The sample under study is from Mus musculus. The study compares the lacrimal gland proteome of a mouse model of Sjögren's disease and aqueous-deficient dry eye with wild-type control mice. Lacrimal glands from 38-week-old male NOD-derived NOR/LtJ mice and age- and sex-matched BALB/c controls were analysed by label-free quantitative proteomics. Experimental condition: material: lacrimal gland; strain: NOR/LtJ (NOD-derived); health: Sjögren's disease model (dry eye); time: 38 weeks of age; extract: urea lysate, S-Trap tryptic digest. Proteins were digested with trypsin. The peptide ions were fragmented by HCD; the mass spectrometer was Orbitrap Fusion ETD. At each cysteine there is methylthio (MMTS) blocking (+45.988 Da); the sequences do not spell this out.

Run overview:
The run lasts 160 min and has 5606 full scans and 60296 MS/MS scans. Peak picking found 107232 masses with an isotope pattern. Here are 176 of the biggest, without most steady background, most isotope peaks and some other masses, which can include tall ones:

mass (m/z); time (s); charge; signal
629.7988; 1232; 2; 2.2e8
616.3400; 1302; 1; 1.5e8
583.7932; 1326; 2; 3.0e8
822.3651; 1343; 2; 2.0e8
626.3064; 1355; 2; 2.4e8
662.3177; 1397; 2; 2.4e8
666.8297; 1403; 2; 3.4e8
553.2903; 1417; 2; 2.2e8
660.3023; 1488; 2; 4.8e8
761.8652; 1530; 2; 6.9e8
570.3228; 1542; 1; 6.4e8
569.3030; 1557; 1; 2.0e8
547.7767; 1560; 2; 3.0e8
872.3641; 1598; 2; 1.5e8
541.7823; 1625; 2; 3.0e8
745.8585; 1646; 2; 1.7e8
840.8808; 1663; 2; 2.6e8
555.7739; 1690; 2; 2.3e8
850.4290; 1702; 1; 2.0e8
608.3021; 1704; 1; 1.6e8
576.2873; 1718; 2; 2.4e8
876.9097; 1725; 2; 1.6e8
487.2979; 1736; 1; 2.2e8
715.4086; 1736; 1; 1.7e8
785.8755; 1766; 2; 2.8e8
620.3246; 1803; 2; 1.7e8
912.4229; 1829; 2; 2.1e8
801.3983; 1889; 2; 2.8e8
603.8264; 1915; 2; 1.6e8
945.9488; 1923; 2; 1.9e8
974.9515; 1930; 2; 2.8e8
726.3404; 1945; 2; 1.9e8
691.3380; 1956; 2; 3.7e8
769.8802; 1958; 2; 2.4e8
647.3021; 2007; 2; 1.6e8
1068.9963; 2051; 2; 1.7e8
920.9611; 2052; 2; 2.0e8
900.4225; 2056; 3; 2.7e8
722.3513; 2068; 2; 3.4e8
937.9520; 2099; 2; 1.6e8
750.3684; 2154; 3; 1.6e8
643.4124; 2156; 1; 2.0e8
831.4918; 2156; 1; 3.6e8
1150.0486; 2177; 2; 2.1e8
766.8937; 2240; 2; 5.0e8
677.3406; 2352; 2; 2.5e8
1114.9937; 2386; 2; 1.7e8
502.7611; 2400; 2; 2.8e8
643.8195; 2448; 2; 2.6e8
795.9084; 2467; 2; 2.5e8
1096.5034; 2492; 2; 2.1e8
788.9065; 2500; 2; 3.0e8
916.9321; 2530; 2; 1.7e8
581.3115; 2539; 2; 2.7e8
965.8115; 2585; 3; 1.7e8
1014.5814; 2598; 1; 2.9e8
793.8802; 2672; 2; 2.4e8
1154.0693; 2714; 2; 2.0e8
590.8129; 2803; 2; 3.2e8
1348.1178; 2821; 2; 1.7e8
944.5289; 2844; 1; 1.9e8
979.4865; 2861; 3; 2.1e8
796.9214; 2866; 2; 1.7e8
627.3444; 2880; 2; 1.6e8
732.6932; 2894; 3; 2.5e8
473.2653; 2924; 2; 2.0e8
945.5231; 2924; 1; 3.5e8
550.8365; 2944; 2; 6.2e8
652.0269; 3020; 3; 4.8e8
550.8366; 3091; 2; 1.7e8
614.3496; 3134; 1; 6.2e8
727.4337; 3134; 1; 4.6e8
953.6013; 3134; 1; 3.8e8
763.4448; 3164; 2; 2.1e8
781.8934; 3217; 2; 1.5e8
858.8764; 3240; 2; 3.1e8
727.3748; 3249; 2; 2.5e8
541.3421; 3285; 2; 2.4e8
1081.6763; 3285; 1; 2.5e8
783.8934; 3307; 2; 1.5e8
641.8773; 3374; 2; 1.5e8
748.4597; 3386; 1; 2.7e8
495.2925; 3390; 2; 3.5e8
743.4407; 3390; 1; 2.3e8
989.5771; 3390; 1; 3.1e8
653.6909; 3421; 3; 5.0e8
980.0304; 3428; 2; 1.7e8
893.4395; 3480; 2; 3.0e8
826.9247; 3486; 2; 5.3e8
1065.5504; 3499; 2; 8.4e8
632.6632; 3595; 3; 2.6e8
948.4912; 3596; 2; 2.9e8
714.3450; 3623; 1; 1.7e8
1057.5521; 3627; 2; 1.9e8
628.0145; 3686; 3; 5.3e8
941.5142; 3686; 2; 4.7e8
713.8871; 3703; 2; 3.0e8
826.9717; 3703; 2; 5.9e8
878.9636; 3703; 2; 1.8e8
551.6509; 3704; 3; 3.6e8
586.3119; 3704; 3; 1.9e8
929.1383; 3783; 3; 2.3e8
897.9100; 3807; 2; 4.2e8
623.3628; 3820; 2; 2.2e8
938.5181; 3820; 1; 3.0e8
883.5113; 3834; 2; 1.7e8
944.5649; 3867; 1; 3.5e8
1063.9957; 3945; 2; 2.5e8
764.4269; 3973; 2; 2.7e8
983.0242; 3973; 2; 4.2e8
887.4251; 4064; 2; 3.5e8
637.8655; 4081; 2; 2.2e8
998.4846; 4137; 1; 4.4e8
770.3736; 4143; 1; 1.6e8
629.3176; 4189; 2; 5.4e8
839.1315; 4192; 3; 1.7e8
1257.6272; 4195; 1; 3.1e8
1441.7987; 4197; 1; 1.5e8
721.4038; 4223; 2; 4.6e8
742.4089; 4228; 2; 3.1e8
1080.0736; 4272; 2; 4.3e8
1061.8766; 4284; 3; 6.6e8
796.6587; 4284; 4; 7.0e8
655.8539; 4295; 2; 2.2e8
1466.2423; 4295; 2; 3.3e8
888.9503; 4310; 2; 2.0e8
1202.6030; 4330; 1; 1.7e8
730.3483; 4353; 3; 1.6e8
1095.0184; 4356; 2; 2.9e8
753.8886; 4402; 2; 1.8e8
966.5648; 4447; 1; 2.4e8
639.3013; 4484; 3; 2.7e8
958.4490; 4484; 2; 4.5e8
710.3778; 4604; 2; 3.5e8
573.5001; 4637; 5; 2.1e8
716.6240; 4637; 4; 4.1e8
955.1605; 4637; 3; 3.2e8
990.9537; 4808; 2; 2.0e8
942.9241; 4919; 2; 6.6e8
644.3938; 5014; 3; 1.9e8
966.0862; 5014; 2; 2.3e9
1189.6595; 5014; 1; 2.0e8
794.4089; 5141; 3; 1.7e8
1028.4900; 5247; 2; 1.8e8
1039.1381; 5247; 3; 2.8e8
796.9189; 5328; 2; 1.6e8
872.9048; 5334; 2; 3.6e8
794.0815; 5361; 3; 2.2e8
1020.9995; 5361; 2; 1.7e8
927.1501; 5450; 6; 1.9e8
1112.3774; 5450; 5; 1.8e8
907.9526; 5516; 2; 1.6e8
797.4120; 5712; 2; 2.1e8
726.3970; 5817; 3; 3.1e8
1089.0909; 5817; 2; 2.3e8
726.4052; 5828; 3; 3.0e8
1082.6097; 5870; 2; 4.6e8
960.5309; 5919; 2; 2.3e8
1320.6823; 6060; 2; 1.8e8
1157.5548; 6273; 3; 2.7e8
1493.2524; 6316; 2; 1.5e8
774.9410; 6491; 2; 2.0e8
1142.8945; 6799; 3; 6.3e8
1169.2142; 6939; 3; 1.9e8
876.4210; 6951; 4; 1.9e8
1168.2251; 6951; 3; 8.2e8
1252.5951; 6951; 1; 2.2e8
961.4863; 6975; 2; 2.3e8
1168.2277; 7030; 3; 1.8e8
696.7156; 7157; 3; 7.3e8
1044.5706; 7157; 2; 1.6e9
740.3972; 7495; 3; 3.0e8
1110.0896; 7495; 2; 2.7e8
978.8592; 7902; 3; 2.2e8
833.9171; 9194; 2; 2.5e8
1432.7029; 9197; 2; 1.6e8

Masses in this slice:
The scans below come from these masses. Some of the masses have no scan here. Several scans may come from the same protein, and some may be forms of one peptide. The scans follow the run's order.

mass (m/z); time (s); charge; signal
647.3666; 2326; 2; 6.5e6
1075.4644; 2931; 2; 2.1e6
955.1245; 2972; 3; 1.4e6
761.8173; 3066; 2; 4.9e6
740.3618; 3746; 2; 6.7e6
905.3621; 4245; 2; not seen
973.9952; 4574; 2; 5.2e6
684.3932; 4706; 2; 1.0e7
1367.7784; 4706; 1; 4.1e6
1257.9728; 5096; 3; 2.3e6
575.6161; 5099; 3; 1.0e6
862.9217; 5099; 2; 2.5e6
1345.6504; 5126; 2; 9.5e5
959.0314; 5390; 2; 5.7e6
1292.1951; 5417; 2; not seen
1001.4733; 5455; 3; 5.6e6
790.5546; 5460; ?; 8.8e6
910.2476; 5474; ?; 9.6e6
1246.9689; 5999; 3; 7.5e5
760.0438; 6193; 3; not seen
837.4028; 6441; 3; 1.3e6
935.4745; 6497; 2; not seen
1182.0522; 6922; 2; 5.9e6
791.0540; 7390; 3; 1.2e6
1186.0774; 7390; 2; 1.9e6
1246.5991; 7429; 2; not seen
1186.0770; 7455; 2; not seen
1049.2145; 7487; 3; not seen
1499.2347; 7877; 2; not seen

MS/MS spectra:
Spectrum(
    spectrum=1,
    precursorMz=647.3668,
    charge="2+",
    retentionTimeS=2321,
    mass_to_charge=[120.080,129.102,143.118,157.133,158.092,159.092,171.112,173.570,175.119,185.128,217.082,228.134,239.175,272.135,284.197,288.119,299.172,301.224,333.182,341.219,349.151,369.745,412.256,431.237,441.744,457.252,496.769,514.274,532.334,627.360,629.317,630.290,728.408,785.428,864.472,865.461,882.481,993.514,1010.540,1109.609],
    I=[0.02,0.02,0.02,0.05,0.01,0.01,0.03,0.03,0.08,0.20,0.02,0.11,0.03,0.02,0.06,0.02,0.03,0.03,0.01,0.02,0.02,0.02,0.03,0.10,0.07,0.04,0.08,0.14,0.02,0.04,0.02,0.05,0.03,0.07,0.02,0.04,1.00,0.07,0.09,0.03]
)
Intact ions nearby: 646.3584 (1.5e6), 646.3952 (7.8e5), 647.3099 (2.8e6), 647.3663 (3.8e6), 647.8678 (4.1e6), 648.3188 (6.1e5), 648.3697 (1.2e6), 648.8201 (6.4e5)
Interpretation: IAVQPGTLGPQGR - high, 99%
Fragment assignments:
- y1, 175.119
- y4, 457.252
- y5, 514.274
- y6, 627.360
- y7, 728.408
- y8, 785.428
- y9, 882.481
- y9^2+, 441.744
- y10, 1010.540
- y11, 1109.609
- b2, 185.128
- b3, 284.197
- b4, 412.256
- y1-17, 158.092
- y9-18, 864.472
- y9-17, 865.461
- y10-17, 993.514
- y10-18^2+, 496.769
- a2, 157.133
- internal-AV-28, 143.118
- internal-AV, 171.112
- internal-VQ, 228.134
- internal-AVQ, 299.172

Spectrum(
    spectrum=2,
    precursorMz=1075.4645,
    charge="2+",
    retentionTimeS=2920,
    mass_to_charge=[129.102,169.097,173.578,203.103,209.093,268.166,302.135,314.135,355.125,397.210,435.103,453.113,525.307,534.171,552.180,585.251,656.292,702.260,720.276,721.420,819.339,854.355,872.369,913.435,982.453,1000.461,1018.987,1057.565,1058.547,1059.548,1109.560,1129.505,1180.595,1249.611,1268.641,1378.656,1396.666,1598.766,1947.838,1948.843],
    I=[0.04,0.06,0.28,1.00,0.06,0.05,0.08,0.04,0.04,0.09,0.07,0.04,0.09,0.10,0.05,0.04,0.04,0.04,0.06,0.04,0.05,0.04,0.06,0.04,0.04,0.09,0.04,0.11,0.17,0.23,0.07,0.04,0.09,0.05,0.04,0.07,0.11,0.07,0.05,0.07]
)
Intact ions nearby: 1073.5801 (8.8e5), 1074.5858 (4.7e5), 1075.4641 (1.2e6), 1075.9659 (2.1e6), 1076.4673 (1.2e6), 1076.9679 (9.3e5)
Interpretation: VSDCTPAVEKPVSDADASEPS - fairly high, 90%
Fragment assignments:
- y2, 203.103
- y16, 1598.766
- b3, 302.135
- b5, 552.180
- b7, 720.276
- b8, 819.339
- b19, 1947.838
- y3-18, 314.135
- b2-18, 169.097
- b5-18, 534.171
- b7-18, 702.260
- internal-PAV, 268.166
- internal-PAVE, 397.210
- internal-SDCT, 453.113
- internal-PAVEK, 525.307
- internal-PVSDAD, 585.251
- b19 13C, 1948.843

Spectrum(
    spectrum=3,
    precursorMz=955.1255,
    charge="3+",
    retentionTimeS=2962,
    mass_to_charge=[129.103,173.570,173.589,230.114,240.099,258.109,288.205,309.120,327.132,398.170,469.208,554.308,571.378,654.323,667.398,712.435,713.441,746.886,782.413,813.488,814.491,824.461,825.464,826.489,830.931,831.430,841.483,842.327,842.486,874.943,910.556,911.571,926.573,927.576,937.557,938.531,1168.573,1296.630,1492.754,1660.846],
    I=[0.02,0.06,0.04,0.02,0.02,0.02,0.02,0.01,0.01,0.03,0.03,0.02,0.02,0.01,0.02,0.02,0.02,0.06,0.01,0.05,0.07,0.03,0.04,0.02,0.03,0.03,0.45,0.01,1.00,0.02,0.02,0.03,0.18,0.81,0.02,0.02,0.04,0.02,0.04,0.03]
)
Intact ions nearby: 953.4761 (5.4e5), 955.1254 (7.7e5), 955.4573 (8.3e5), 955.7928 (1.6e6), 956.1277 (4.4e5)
Interpretation: EQSAAMAQEVASPAPVQGNQSDIHELR - fairly high, 90%
Fragment assignments:
- y2, 288.205
- y4, 554.308
- y5, 667.398
- y6, 782.413
- y10, 1168.573
- y11, 1296.630
- y13, 1492.754
- y13^2+, 746.886
- y15, 1660.846
- y15^2+, 830.931
- b2, 258.109
- b2-18, 240.099
- b3-18, 327.132
- b4-18, 398.170
- b5-18, 469.208
- a2, 230.114
- y15^2+ 13C, 831.430

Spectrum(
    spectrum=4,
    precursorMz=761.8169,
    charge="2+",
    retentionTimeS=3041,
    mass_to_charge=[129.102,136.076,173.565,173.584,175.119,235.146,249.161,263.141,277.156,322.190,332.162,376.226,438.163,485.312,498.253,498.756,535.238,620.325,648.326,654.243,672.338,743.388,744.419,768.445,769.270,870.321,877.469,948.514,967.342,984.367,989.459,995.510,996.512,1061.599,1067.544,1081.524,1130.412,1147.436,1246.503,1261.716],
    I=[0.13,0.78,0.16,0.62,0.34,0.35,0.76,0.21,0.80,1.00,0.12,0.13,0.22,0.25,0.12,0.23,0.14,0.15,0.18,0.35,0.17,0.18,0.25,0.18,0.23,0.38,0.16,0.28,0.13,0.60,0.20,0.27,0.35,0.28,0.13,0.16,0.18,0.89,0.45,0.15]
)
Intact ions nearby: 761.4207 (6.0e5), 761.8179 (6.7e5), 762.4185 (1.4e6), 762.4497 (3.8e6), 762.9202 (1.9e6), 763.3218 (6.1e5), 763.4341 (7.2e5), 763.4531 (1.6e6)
Interpretation: LYVYNTDTDNCR - high, 99%
Fragment assignments:
- y1, 175.119
- y3, 438.163
- y5, 654.243
- y6, 769.270
- y7, 870.321
- y8, 984.367
- y9, 1147.436
- y10, 1246.503
- b2, 277.156
- b3, 376.226
- y8-17, 967.342
- y9-17, 1130.412
- a2, 249.161
- imm(Y), 136.076
Apparently also in the isolation window: VYSILASTLKDEGK, charge 2, m/z 762.42; its peaks: b2 263.141, y8 877.469, y9 948.514, y10 1061.599, y12 1261.716

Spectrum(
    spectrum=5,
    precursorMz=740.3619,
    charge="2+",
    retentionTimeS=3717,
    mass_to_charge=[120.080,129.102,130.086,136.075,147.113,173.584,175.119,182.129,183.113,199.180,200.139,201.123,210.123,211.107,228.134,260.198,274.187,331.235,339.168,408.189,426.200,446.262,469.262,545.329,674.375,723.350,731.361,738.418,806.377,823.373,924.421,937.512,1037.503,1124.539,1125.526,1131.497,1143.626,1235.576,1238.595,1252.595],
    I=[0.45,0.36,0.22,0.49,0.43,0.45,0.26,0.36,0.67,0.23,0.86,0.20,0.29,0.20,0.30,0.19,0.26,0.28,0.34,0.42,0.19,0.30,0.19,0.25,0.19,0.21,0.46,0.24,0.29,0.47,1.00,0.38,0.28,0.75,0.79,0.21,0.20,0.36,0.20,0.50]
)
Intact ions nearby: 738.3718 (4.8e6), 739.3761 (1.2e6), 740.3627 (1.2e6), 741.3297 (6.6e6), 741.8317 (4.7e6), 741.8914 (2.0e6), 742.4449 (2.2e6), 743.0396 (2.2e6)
Interpretation: QVQSLTCEVDALK - high, 99%
Fragment assignments:
- y1, 147.113
- y2, 260.198
- y3, 331.235
- y4, 446.262
- y5, 545.329
- y6, 674.375
- y7, 823.373
- y8, 924.421
- y9, 1037.503
- y10, 1124.539
- y11, 1252.595
- b2, 228.134
- y1-18, 129.102
- y1-17, 130.086
- y11-17, 1235.576
- b2-18, 210.123
- b2-17, 211.107
- b3-17, 339.168
- b4-17, 426.200
- a2, 200.139
- precursor-18^2+, 731.361
- internal-SL-18, 183.113
- internal-SL, 201.123

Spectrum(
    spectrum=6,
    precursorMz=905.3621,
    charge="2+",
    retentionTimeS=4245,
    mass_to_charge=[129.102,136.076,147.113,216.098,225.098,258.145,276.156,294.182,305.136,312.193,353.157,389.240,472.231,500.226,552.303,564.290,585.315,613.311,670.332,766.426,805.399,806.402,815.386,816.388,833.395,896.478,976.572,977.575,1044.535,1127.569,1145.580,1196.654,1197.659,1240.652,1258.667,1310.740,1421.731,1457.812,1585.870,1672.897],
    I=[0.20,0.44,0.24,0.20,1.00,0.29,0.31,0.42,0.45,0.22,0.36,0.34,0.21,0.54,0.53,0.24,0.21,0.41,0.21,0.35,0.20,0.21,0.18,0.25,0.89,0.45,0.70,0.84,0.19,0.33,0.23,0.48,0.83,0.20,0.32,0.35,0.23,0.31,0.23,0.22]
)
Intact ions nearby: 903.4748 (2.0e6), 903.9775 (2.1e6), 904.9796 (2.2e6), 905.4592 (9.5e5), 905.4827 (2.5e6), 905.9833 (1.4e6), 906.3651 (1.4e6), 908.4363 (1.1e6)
Interpretation: ETCTWFTDNYEQAR - low, 60%
Fragment assignments:
- imm(Y), 136.076
Apparently also in the isolation window: HSQFIGYPITLYLEK, charge 2, m/z 904.98; its peaks: y1 147.113, b2 225.098, y2 276.156, b3 353.157, y3 389.240, b4 500.226, y4 552.303, b5 613.311, b6 670.332, b7 833.395, y8 976.572, y10 1196.654

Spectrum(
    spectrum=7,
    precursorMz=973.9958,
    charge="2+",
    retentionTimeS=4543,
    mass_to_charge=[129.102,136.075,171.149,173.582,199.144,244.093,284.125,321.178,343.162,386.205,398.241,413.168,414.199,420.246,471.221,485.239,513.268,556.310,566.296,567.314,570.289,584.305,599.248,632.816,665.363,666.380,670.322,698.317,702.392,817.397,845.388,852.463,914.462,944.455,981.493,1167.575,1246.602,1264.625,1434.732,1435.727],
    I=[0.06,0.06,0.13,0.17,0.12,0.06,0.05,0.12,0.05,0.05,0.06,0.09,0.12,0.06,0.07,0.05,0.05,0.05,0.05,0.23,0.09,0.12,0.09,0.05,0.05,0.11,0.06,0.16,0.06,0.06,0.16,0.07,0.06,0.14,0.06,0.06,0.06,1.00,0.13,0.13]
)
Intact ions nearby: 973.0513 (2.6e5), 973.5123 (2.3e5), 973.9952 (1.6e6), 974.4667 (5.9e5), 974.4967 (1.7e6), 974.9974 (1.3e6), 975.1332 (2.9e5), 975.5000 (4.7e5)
Interpretation: VVADGAGLPGEEWVFVSSK - high, 99%
Fragment assignments:
- y3, 321.178
- y4, 420.246
- y5, 567.314
- y6, 666.380
- y7, 852.463
- y10, 1167.575
- y11, 1264.625
- y11^2+, 632.816
- y13, 1434.732
- b2, 199.144
- b6, 513.268
- b7, 570.289
- y1-18, 129.102
- y11-18, 1246.602
- b8-18, 665.363
- a2, 171.149
- internal-ADG, 244.093
- internal-PGE, 284.125
- internal-VADG, 343.162
- internal-PGEE, 413.168
- internal-PGEEW, 599.248
- internal-PGEEWV, 698.317
- y13 13C, 1435.727

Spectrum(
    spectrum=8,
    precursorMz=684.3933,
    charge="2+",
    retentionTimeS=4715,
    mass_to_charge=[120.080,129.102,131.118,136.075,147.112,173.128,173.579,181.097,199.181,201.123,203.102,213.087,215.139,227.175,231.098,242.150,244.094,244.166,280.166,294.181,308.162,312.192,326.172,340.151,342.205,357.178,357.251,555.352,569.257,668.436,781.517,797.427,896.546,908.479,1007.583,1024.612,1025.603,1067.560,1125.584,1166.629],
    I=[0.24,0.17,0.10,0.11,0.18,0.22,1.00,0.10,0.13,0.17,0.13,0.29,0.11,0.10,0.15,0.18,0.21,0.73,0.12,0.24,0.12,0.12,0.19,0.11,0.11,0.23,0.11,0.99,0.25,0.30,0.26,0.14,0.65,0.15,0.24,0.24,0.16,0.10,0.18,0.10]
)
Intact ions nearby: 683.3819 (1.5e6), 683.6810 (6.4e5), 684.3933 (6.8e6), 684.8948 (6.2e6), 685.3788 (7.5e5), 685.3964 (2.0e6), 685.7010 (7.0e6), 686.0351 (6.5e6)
Interpretation: ETLQDLLPTLPK - high, 99%
Fragment assignments:
- y1, 147.112
- y2, 244.166
- y3, 357.251
- y5, 555.352
- y6, 668.436
- y7, 781.517
- y8, 896.546
- y9, 1024.612
- b2, 231.098
- y1-18, 129.102
- y9-17, 1007.583
- b2-18, 213.087
- b3-18, 326.172
- b5-18, 569.257
- a2, 203.102
- internal-LL-28, 199.181
- internal-TL, 215.139
- internal-LL, 227.175
- internal-LQ, 242.150
- internal-QD, 244.094
- internal-LPT-18, 294.181
- internal-LPT, 312.192
- internal-DLL, 342.205
- internal-LQD, 357.178

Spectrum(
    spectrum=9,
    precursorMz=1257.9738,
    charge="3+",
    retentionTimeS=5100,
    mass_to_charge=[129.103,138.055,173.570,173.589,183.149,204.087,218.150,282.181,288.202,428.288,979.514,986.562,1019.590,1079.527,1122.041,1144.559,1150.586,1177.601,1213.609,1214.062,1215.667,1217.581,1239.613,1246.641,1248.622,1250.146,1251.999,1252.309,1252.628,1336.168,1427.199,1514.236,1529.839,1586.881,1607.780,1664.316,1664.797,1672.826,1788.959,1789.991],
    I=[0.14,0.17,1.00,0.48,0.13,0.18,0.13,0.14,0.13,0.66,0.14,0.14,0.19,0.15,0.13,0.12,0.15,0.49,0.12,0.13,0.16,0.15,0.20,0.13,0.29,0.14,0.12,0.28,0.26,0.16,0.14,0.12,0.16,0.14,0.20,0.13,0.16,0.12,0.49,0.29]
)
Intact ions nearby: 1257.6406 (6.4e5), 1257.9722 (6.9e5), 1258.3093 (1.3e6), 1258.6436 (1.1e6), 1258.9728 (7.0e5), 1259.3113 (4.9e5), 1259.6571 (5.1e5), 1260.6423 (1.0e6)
Interpretation: LLDNMAEFFRPTEQDLQHGNSINSLSSVSLPLAK - low, 60%
Fragment assignments:
- y2, 218.150
- y4, 428.288
- y15, 1529.839
- y16, 1586.881
- b19^2+, 1122.041
- b30^2+, 1672.826
- y1-18, 129.103
- b21-17^2+, 1214.062
- b25-18^2+, 1427.199
- b27-18^2+, 1514.236
- b29-17^2+, 1607.780
- b30-17^2+, 1664.316
- precursor-17^3+, 1252.309
- internal-PLA, 282.181

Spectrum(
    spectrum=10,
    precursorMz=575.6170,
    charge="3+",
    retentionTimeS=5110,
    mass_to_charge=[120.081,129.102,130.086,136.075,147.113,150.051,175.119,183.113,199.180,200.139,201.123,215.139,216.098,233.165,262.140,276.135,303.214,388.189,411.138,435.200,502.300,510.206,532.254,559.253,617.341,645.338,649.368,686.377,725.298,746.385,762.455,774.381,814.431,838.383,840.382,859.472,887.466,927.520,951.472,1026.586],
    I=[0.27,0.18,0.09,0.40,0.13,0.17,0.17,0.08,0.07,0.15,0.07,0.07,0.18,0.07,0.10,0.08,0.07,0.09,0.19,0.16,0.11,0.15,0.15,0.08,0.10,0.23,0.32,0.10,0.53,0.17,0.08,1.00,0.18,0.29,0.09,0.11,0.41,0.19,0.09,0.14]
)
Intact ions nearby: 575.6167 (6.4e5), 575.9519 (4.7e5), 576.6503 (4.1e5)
Interpretation: YRDPLEIISQVCDK - high, 99%
Fragment assignments:
- y1, 147.113
- y2, 262.140
- y3, 411.138
- y4, 510.206
- y6, 725.298
- y7, 838.383
- y8, 951.472
- b3, 435.200
- b4, 532.254
- b5, 645.338
- b6, 774.381
- b7, 887.466
- y1-18, 129.102
- y1-17, 130.086
- a5, 617.341
- a6, 746.385
- a7, 859.472
- internal-IS-18, 183.113
- internal-IS, 201.123
- internal-SQ, 216.098
- imm(Y), 136.075

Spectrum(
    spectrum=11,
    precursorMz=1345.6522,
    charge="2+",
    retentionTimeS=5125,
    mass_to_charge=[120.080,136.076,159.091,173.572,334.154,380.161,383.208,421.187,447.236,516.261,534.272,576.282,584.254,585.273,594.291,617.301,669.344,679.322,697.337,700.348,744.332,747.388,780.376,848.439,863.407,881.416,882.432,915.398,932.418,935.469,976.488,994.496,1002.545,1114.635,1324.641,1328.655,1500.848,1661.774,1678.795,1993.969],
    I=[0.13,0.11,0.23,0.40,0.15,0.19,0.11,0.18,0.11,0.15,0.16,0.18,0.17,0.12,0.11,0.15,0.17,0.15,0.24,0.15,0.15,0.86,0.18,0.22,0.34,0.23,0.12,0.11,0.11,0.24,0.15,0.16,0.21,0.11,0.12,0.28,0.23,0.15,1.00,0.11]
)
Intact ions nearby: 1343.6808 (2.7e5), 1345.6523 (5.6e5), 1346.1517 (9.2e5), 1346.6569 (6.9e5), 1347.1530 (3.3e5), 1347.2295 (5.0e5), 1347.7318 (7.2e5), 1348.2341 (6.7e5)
Interpretation: YSFWLTTIPEQNFQSTP[Oxidation]SADTLK - very low, 35%
Fragment assignments:
- y7, 747.388
- y8, 848.439
- y9, 935.469
- y12, 1324.641
- y15, 1678.795
- y18, 1993.969
- b4, 584.254
- b5, 697.337
- y15-17, 1661.774
- b3-18, 380.161
- b5-18, 679.322
- b6-18, 780.376
- b7-18, 881.416
- b8-18, 994.496
- a5, 669.344
- internal-FW, 334.154
- internal-SFW, 421.187
- internal-SFWL, 534.272
- internal-PEQNFQ, 744.332
- imm(F), 120.080
- imm(Y), 136.076
- imm(W), 159.091

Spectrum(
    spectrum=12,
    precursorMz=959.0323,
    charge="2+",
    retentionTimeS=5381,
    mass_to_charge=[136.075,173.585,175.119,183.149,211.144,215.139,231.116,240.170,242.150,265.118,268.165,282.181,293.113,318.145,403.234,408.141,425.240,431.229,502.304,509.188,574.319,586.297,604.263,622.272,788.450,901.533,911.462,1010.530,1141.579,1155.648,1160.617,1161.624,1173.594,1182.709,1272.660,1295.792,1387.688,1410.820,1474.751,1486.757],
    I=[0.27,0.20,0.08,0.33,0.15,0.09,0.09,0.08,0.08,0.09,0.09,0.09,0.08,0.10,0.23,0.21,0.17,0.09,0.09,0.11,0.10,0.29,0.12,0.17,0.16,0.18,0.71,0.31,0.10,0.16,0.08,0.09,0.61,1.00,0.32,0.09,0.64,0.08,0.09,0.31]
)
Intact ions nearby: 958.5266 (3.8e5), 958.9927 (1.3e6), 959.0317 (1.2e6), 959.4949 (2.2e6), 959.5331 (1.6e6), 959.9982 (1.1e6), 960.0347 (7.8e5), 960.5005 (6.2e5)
Interpretation: ITYEDLPAIITIQDAIK - fairly high, 90%
Fragment assignments:
- y5, 574.319
- y7, 788.450
- y8, 901.533
- y11, 1182.709
- y12, 1295.792
- y13, 1410.820
- b2, 215.139
- b5, 622.272
- b5-18, 604.263
- internal-LPA, 282.181
- internal-YED, 408.141
- internal-TYED, 509.188
- imm(Y), 136.075
Apparently also in the isolation window: YGPIVDVYVPLDFYTR, charge 2, m/z 958.99; its peaks: y1 175.119, b3 318.145, b4 431.229, y4 586.297, y7 911.462, y8 1010.530, y9 1173.594, y10 1272.660, y11 1387.688, y12 1486.757

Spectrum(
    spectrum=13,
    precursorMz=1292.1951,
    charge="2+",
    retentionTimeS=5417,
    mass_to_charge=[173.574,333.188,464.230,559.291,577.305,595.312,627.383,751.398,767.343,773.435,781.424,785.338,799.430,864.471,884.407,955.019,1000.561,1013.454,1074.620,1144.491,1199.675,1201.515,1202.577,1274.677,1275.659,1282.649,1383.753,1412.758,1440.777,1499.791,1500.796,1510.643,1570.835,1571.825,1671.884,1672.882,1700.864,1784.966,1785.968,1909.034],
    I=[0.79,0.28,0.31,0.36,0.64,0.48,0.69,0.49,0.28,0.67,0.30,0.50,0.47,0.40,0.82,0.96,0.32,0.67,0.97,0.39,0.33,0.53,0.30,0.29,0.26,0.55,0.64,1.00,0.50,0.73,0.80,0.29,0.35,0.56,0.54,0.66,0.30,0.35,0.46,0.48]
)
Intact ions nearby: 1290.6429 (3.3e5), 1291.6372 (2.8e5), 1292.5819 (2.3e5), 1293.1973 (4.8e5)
Interpretation: SVASIGGNIITASPISDLNPVLMASR - fairly high, 90%
Fragment assignments:
- y3, 333.188
- y4, 464.230
- y7, 773.435
- y9, 1000.561
- y13, 1412.758
- y14, 1499.791
- y15, 1570.835
- y16, 1671.884
- y17, 1784.966
- b9, 799.430
- b9-18, 781.424
- y14 13C, 1500.796
- y15 13C, 1571.825
- y16 13C, 1672.882
- y17 13C, 1785.968

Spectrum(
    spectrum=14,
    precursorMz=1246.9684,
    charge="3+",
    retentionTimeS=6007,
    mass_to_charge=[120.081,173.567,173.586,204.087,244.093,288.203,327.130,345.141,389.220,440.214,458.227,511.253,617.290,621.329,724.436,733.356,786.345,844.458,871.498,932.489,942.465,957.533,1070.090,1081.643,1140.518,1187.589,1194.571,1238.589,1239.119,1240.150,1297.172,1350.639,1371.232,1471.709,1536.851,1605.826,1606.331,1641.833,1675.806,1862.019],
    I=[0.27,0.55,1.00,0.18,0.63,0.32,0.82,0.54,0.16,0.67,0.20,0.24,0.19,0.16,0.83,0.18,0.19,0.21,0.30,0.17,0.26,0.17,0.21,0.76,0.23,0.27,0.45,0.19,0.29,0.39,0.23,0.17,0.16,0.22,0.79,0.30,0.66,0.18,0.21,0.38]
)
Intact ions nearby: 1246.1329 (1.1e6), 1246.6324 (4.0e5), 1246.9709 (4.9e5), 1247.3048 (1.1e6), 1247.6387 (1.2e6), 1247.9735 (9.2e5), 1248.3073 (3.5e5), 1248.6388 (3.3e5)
Interpretation: DQTIAPSSSLFNPEDFKPLDPTQEPIFPPELLR - fairly high, 90%
Fragment assignments:
- y2, 288.203
- y6, 724.436
- y7, 871.498
- y9, 1081.643
- y13, 1536.851
- y16, 1862.019
- y28^2+, 1605.826
- b2, 244.093
- b3, 345.141
- b4, 458.227
- b3-18, 327.130
- b4-18, 440.214
- b5-18, 511.253
- internal-PEDFK, 617.290
- imm(F), 120.081
- y28^2+ 13C, 1606.331

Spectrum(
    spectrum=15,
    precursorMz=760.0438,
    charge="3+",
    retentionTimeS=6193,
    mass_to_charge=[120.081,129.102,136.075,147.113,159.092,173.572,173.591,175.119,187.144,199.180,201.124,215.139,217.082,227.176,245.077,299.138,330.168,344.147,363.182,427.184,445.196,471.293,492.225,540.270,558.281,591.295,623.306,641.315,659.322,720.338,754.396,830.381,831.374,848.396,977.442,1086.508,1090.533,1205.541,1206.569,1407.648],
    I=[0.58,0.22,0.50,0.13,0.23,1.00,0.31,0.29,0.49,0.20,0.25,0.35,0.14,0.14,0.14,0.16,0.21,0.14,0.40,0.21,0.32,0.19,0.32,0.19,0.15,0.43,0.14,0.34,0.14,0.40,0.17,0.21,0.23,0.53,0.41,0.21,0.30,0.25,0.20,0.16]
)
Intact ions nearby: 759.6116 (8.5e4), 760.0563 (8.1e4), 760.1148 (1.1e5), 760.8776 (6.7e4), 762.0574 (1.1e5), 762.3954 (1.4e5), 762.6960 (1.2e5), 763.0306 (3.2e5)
Interpretation: TLDDLTIVTTDLEQEVEGMR - high, 99%
Fragment assignments:
- y1, 175.119
- y3, 363.182
- y4, 492.225
- y5, 591.295
- y6, 720.338
- y7, 848.396
- y8, 977.442
- y9, 1090.533
- y10, 1205.541
- y12, 1407.648
- b2, 215.139
- b3, 330.168
- b4, 445.196
- b5, 558.281
- b6, 659.322
- y7-18, 830.381
- y7-17, 831.374
- b4-18, 427.184
- b5-18, 540.270
- b6-18, 641.315
- b7-18, 754.396
- a2, 187.144
- internal-VT, 201.124
- internal-TD, 217.082
- internal-LDD, 344.147

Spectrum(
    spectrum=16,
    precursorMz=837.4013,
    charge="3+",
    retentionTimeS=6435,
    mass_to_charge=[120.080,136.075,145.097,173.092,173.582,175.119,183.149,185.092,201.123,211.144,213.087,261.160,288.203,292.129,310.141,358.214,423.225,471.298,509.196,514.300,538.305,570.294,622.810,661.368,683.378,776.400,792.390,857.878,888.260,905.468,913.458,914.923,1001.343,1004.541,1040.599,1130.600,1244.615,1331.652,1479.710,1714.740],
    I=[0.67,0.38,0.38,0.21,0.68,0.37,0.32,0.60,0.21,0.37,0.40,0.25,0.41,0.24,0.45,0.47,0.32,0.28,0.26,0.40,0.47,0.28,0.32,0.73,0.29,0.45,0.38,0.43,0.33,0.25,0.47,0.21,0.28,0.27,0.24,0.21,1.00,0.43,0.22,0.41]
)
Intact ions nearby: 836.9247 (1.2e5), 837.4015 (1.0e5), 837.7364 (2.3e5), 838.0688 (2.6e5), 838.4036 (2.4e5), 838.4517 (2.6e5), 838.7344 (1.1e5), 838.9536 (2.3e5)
Interpretation: DPPLFLISCFSPSFHDFPELR - high, 99%
Fragment assignments:
- y1, 175.119
- y2, 288.203
- y4, 514.300
- y5, 661.368
- y6, 776.400
- y7, 913.458
- y10, 1244.615
- y10^2+, 622.810
- y11, 1331.652
- y14, 1714.740
- y14^2+, 857.878
- b2, 213.087
- b3, 310.141
- b4, 423.225
- b5, 570.294
- b6, 683.378
- b3-18, 292.129
- a2, 185.092
- internal-PL-28, 183.149
- internal-IS, 201.123
- internal-PL, 211.144
- internal-LF, 261.160
- internal-PLF, 358.214
- internal-PLFL, 471.298
- imm(F), 120.080

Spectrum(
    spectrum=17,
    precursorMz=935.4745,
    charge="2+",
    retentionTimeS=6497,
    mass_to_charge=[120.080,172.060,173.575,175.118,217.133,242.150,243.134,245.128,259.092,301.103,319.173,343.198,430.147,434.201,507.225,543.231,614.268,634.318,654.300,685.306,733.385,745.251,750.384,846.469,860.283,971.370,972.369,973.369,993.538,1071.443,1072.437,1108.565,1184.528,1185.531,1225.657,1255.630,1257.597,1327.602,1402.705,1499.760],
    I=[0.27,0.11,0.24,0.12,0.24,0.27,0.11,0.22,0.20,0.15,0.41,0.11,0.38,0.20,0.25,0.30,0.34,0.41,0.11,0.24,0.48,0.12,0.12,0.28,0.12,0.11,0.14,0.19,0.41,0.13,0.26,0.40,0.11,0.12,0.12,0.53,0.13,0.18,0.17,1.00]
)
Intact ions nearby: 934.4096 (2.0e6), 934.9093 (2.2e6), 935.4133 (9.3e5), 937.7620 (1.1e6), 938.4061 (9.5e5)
Interpretation: AGLEPFFDFIVSIN[Deamidated]GSR - high, 99%
Fragment assignments:
- y1, 175.118
- y3, 319.173
- y4, 434.201
- y6, 634.318
- y7, 733.385
- y8, 846.469
- y9, 993.538
- y10, 1108.565
- y11, 1255.630
- y12, 1402.705
- y13, 1499.760
- y13^2+, 750.384
- b3, 242.150
- y2-17, 245.128
- internal-LE, 243.134
- internal-PFFD, 507.225
- imm(F), 120.080

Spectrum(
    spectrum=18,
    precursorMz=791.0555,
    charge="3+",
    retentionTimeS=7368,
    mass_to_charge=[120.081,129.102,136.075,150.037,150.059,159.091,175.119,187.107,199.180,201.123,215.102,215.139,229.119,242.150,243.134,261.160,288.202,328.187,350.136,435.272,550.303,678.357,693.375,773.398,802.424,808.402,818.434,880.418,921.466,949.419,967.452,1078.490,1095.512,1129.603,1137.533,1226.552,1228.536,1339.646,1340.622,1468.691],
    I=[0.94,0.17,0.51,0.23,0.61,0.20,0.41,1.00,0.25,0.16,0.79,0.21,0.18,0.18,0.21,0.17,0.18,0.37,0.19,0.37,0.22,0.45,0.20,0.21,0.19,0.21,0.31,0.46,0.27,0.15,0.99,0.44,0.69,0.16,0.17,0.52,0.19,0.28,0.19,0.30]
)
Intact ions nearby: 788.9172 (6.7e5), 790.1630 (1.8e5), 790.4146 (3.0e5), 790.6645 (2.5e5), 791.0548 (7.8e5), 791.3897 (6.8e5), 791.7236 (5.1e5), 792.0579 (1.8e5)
Interpretation: DVLFSDLIELMQSSDQDFLR - high, 99%
Fragment assignments:
- y1, 175.119
- y2, 288.202
- y3, 435.272
- y4, 550.303
- y5, 678.357
- y7, 880.418
- y8, 967.452
- y9, 1095.512
- y10, 1226.552
- y11, 1339.646
- y12, 1468.691
- b2, 215.102
- b3, 328.187
- y9-17, 1078.490
- a2, 187.107
- internal-DL-28, 201.123
- internal-IE-28, 215.139
- internal-DL, 229.119
- internal-IE, 243.134
- internal-LF, 261.160
- internal-FSD, 350.136
- imm(F), 120.081

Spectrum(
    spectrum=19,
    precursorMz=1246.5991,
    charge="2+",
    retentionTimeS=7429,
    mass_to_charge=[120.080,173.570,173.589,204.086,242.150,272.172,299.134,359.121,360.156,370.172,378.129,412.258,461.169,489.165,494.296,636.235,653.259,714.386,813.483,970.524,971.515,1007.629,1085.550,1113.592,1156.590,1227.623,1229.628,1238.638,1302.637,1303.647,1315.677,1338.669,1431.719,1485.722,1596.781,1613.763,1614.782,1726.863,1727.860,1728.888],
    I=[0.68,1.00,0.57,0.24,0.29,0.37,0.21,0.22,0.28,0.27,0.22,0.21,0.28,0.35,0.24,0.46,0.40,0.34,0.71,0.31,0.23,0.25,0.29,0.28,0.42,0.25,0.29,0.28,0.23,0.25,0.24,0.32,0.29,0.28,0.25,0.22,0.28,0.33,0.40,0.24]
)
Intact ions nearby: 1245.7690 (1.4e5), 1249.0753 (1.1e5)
Interpretation: QDDFFILQEEAADSFLESIFK - high, 99%
Fragment assignments:
- y4, 494.296
- y8, 970.524
- y9, 1085.550
- y10, 1156.590
- y11, 1227.623
- y13, 1485.722
- y14, 1613.763
- y15, 1726.863
- b3, 359.121
- b5, 653.259
- y12-18, 1338.669
- b4-17, 489.165
- b5-17, 636.235
- internal-DDF, 378.129
- imm(F), 120.080
- y15 13C, 1727.860

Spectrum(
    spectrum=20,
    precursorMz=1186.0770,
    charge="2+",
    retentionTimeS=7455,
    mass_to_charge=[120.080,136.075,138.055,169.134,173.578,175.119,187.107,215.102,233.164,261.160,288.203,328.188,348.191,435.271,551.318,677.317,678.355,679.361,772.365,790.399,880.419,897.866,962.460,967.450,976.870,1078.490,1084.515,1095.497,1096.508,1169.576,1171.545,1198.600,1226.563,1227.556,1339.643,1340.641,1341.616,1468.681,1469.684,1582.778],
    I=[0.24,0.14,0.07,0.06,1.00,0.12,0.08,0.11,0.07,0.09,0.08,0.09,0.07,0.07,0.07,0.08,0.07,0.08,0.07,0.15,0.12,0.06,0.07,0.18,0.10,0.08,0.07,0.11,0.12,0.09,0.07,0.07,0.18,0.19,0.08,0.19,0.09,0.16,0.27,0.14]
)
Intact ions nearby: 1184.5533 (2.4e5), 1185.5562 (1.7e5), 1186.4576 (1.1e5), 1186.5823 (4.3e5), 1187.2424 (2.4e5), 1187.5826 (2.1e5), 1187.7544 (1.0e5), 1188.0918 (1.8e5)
Same neutral mass as scan 18, at another charge. Recurring here: scan 18's y3, y5, y7, y8, y9, y10, y11 and y12.
Interpretation: DVLFSDLIELMQSSDQDFLR - high, 99%
Fragment assignments:
- y1, 175.119
- y2, 288.203
- y3, 435.271
- y5, 678.355
- y7, 880.419
- y8, 967.450
- y9, 1095.497
- y10, 1226.563
- y11, 1339.643
- y12, 1468.681
- b2, 215.102
- b3, 328.188
- b6, 677.317
- b7, 790.399
- y9-17, 1078.490
- a2, 187.107
- internal-LFS, 348.191
- imm(F), 120.080
- y9 13C, 1096.508
- y10 13C, 1227.556
- y12 13C, 1469.684

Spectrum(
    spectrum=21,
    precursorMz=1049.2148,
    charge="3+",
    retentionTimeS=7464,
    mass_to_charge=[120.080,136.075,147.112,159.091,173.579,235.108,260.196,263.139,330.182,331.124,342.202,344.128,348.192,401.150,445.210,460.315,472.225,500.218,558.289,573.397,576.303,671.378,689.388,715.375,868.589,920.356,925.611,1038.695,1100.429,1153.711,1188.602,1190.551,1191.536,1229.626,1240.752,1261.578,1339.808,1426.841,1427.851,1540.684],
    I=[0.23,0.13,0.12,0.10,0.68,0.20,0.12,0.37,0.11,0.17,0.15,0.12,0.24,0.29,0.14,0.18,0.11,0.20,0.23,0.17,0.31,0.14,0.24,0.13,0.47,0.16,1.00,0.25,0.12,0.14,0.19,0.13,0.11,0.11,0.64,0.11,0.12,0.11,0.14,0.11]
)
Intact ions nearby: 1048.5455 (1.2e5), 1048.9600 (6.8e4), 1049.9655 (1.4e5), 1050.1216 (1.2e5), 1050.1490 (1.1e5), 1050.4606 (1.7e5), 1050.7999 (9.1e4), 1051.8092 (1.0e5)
Interpretation: SFLLDLPMGDVPMDGMSVSDLGPVVLSLLK - high, 99%
Fragment assignments:
- y1, 147.112
- y2, 260.196
- y4, 460.315
- y5, 573.397
- y8, 868.589
- y9, 925.611
- y10, 1038.695
- y11, 1153.711
- y12, 1240.752
- y13, 1339.808
- y14, 1426.841
- b2, 235.108
- b3, 348.192
- b5, 576.303
- b6, 689.388
- b11, 1188.602
- b3-18, 330.182
- b5-18, 558.289
- b6-18, 671.378
- internal-LLD, 342.202
- internal-PMD, 344.128
- internal-PMGD, 401.150
- internal-PMGDV, 500.218
- imm(F), 120.080
- y14 13C, 1427.851

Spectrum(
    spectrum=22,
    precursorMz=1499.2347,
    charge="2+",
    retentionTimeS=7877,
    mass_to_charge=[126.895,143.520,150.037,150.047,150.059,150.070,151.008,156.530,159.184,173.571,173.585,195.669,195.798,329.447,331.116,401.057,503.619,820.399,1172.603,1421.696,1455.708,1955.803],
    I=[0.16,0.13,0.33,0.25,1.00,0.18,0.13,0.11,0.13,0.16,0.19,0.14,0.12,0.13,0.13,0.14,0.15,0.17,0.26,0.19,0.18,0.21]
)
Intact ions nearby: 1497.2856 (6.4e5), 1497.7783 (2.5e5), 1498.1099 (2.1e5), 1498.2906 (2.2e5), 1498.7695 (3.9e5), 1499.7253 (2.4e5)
Interpretation: no reliable match

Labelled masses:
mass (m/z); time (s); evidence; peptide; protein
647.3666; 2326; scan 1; IAVQPGTLGPQGR; Col4a2
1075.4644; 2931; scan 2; VSDCTPAVEKPVSDADASEPS; Gorasp2
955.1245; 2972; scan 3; EQSAAMAQEVASPAPVQGNQSDIHELR; Krt23 (or a close relative), a contaminant
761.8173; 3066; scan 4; LYVYNTDTDNCR; Gorasp2
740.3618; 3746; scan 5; QVQSLTCEVDALK; Vim
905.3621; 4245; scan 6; ETCTWFTDNYEQAR (uncertain); Gfus, if the peptide is right
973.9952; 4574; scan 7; VVADGAGLPGEEWVFVSSK; Gfus
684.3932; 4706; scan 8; ETLQDLLPTLPK; Sec14l4
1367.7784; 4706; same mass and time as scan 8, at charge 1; ETLQDLLPTLPK; Sec14l4
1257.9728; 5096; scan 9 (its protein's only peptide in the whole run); LLDNMAEFFRPTEQDLQHGNSINSLSSVSLPLAK (uncertain); Pex3, if the peptide is right (rests on one peptide)
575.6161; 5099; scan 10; YRDPLEIISQVCDK; Igtp
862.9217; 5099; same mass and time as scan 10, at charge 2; YRDPLEIISQVCDK; Igtp
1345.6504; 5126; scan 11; YSFWLTTIPEQNFQSTP[Oxidation]SADTLK (only a guess); Col4a2, if the peptide is right
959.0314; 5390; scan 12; ITYEDLPAIITIQDAIK; Xdh
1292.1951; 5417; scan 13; SVASIGGNIITASPISDLNPVLMASR; Xdh
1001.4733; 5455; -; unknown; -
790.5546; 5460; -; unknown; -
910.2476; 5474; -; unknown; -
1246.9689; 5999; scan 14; DQTIAPSSSLFNPEDFKPLDPTQEPIFPPELLR; Xdh
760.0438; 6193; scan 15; TLDDLTIVTTDLEQEVEGMR; Krt23 (or a close relative), a contaminant
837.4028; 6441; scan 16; DPPLFLISCFSPSFHDFPELR; Igtp
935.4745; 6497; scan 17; AGLEPFFDFIVSIN[Deamidated]GSR; Gorasp2
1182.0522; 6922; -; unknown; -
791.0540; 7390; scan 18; DVLFSDLIELMQSSDQDFLR; Myo1f
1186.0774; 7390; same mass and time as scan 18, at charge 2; DVLFSDLIELMQSSDQDFLR; Myo1f
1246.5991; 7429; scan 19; QDDFFILQEEAADSFLESIFK; Myo1f
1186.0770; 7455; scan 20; DVLFSDLIELMQSSDQDFLR; Myo1f
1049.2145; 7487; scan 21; SFLLDLPMGDVPMDGMSVSDLGPVVLSLLK; Nmral1
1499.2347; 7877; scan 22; unknown; -

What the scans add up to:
- Scans 2, 4 and 17: 3 peptides of Golgi reassembly-stacking protein 2 (Gorasp2, Q99JX3). These scans cover residues 31-47, 163-174 and 431-451 of its 451 residues.
- Scans 3 and 15: 2 peptides of Keratin, type I cytoskeletal 23 (Krt23, Q99PS0), a common contaminant. These scans cover residues 181-200 and 265-291 of its 422 residues.
- Scans 10 and 16: 2 peptides of Immunity-related GTPase family M protein 3 (Igtp, Q9DCE9). These scans cover residues 234-254 and 266-279 of its 423 residues.
- Scans 12, 13 and 14: 3 peptides of Xanthine dehydrogenase/oxidase (Xdh, Q00519). These scans cover residues 188-220, 346-371 and 690-706 of its 1335 residues.
- Scans 18, 19 and 20: 2 peptides of Myosin IF (Myo1f, Q8CG29). These scans cover residues 522-541 and 828-848 of its 1098 residues.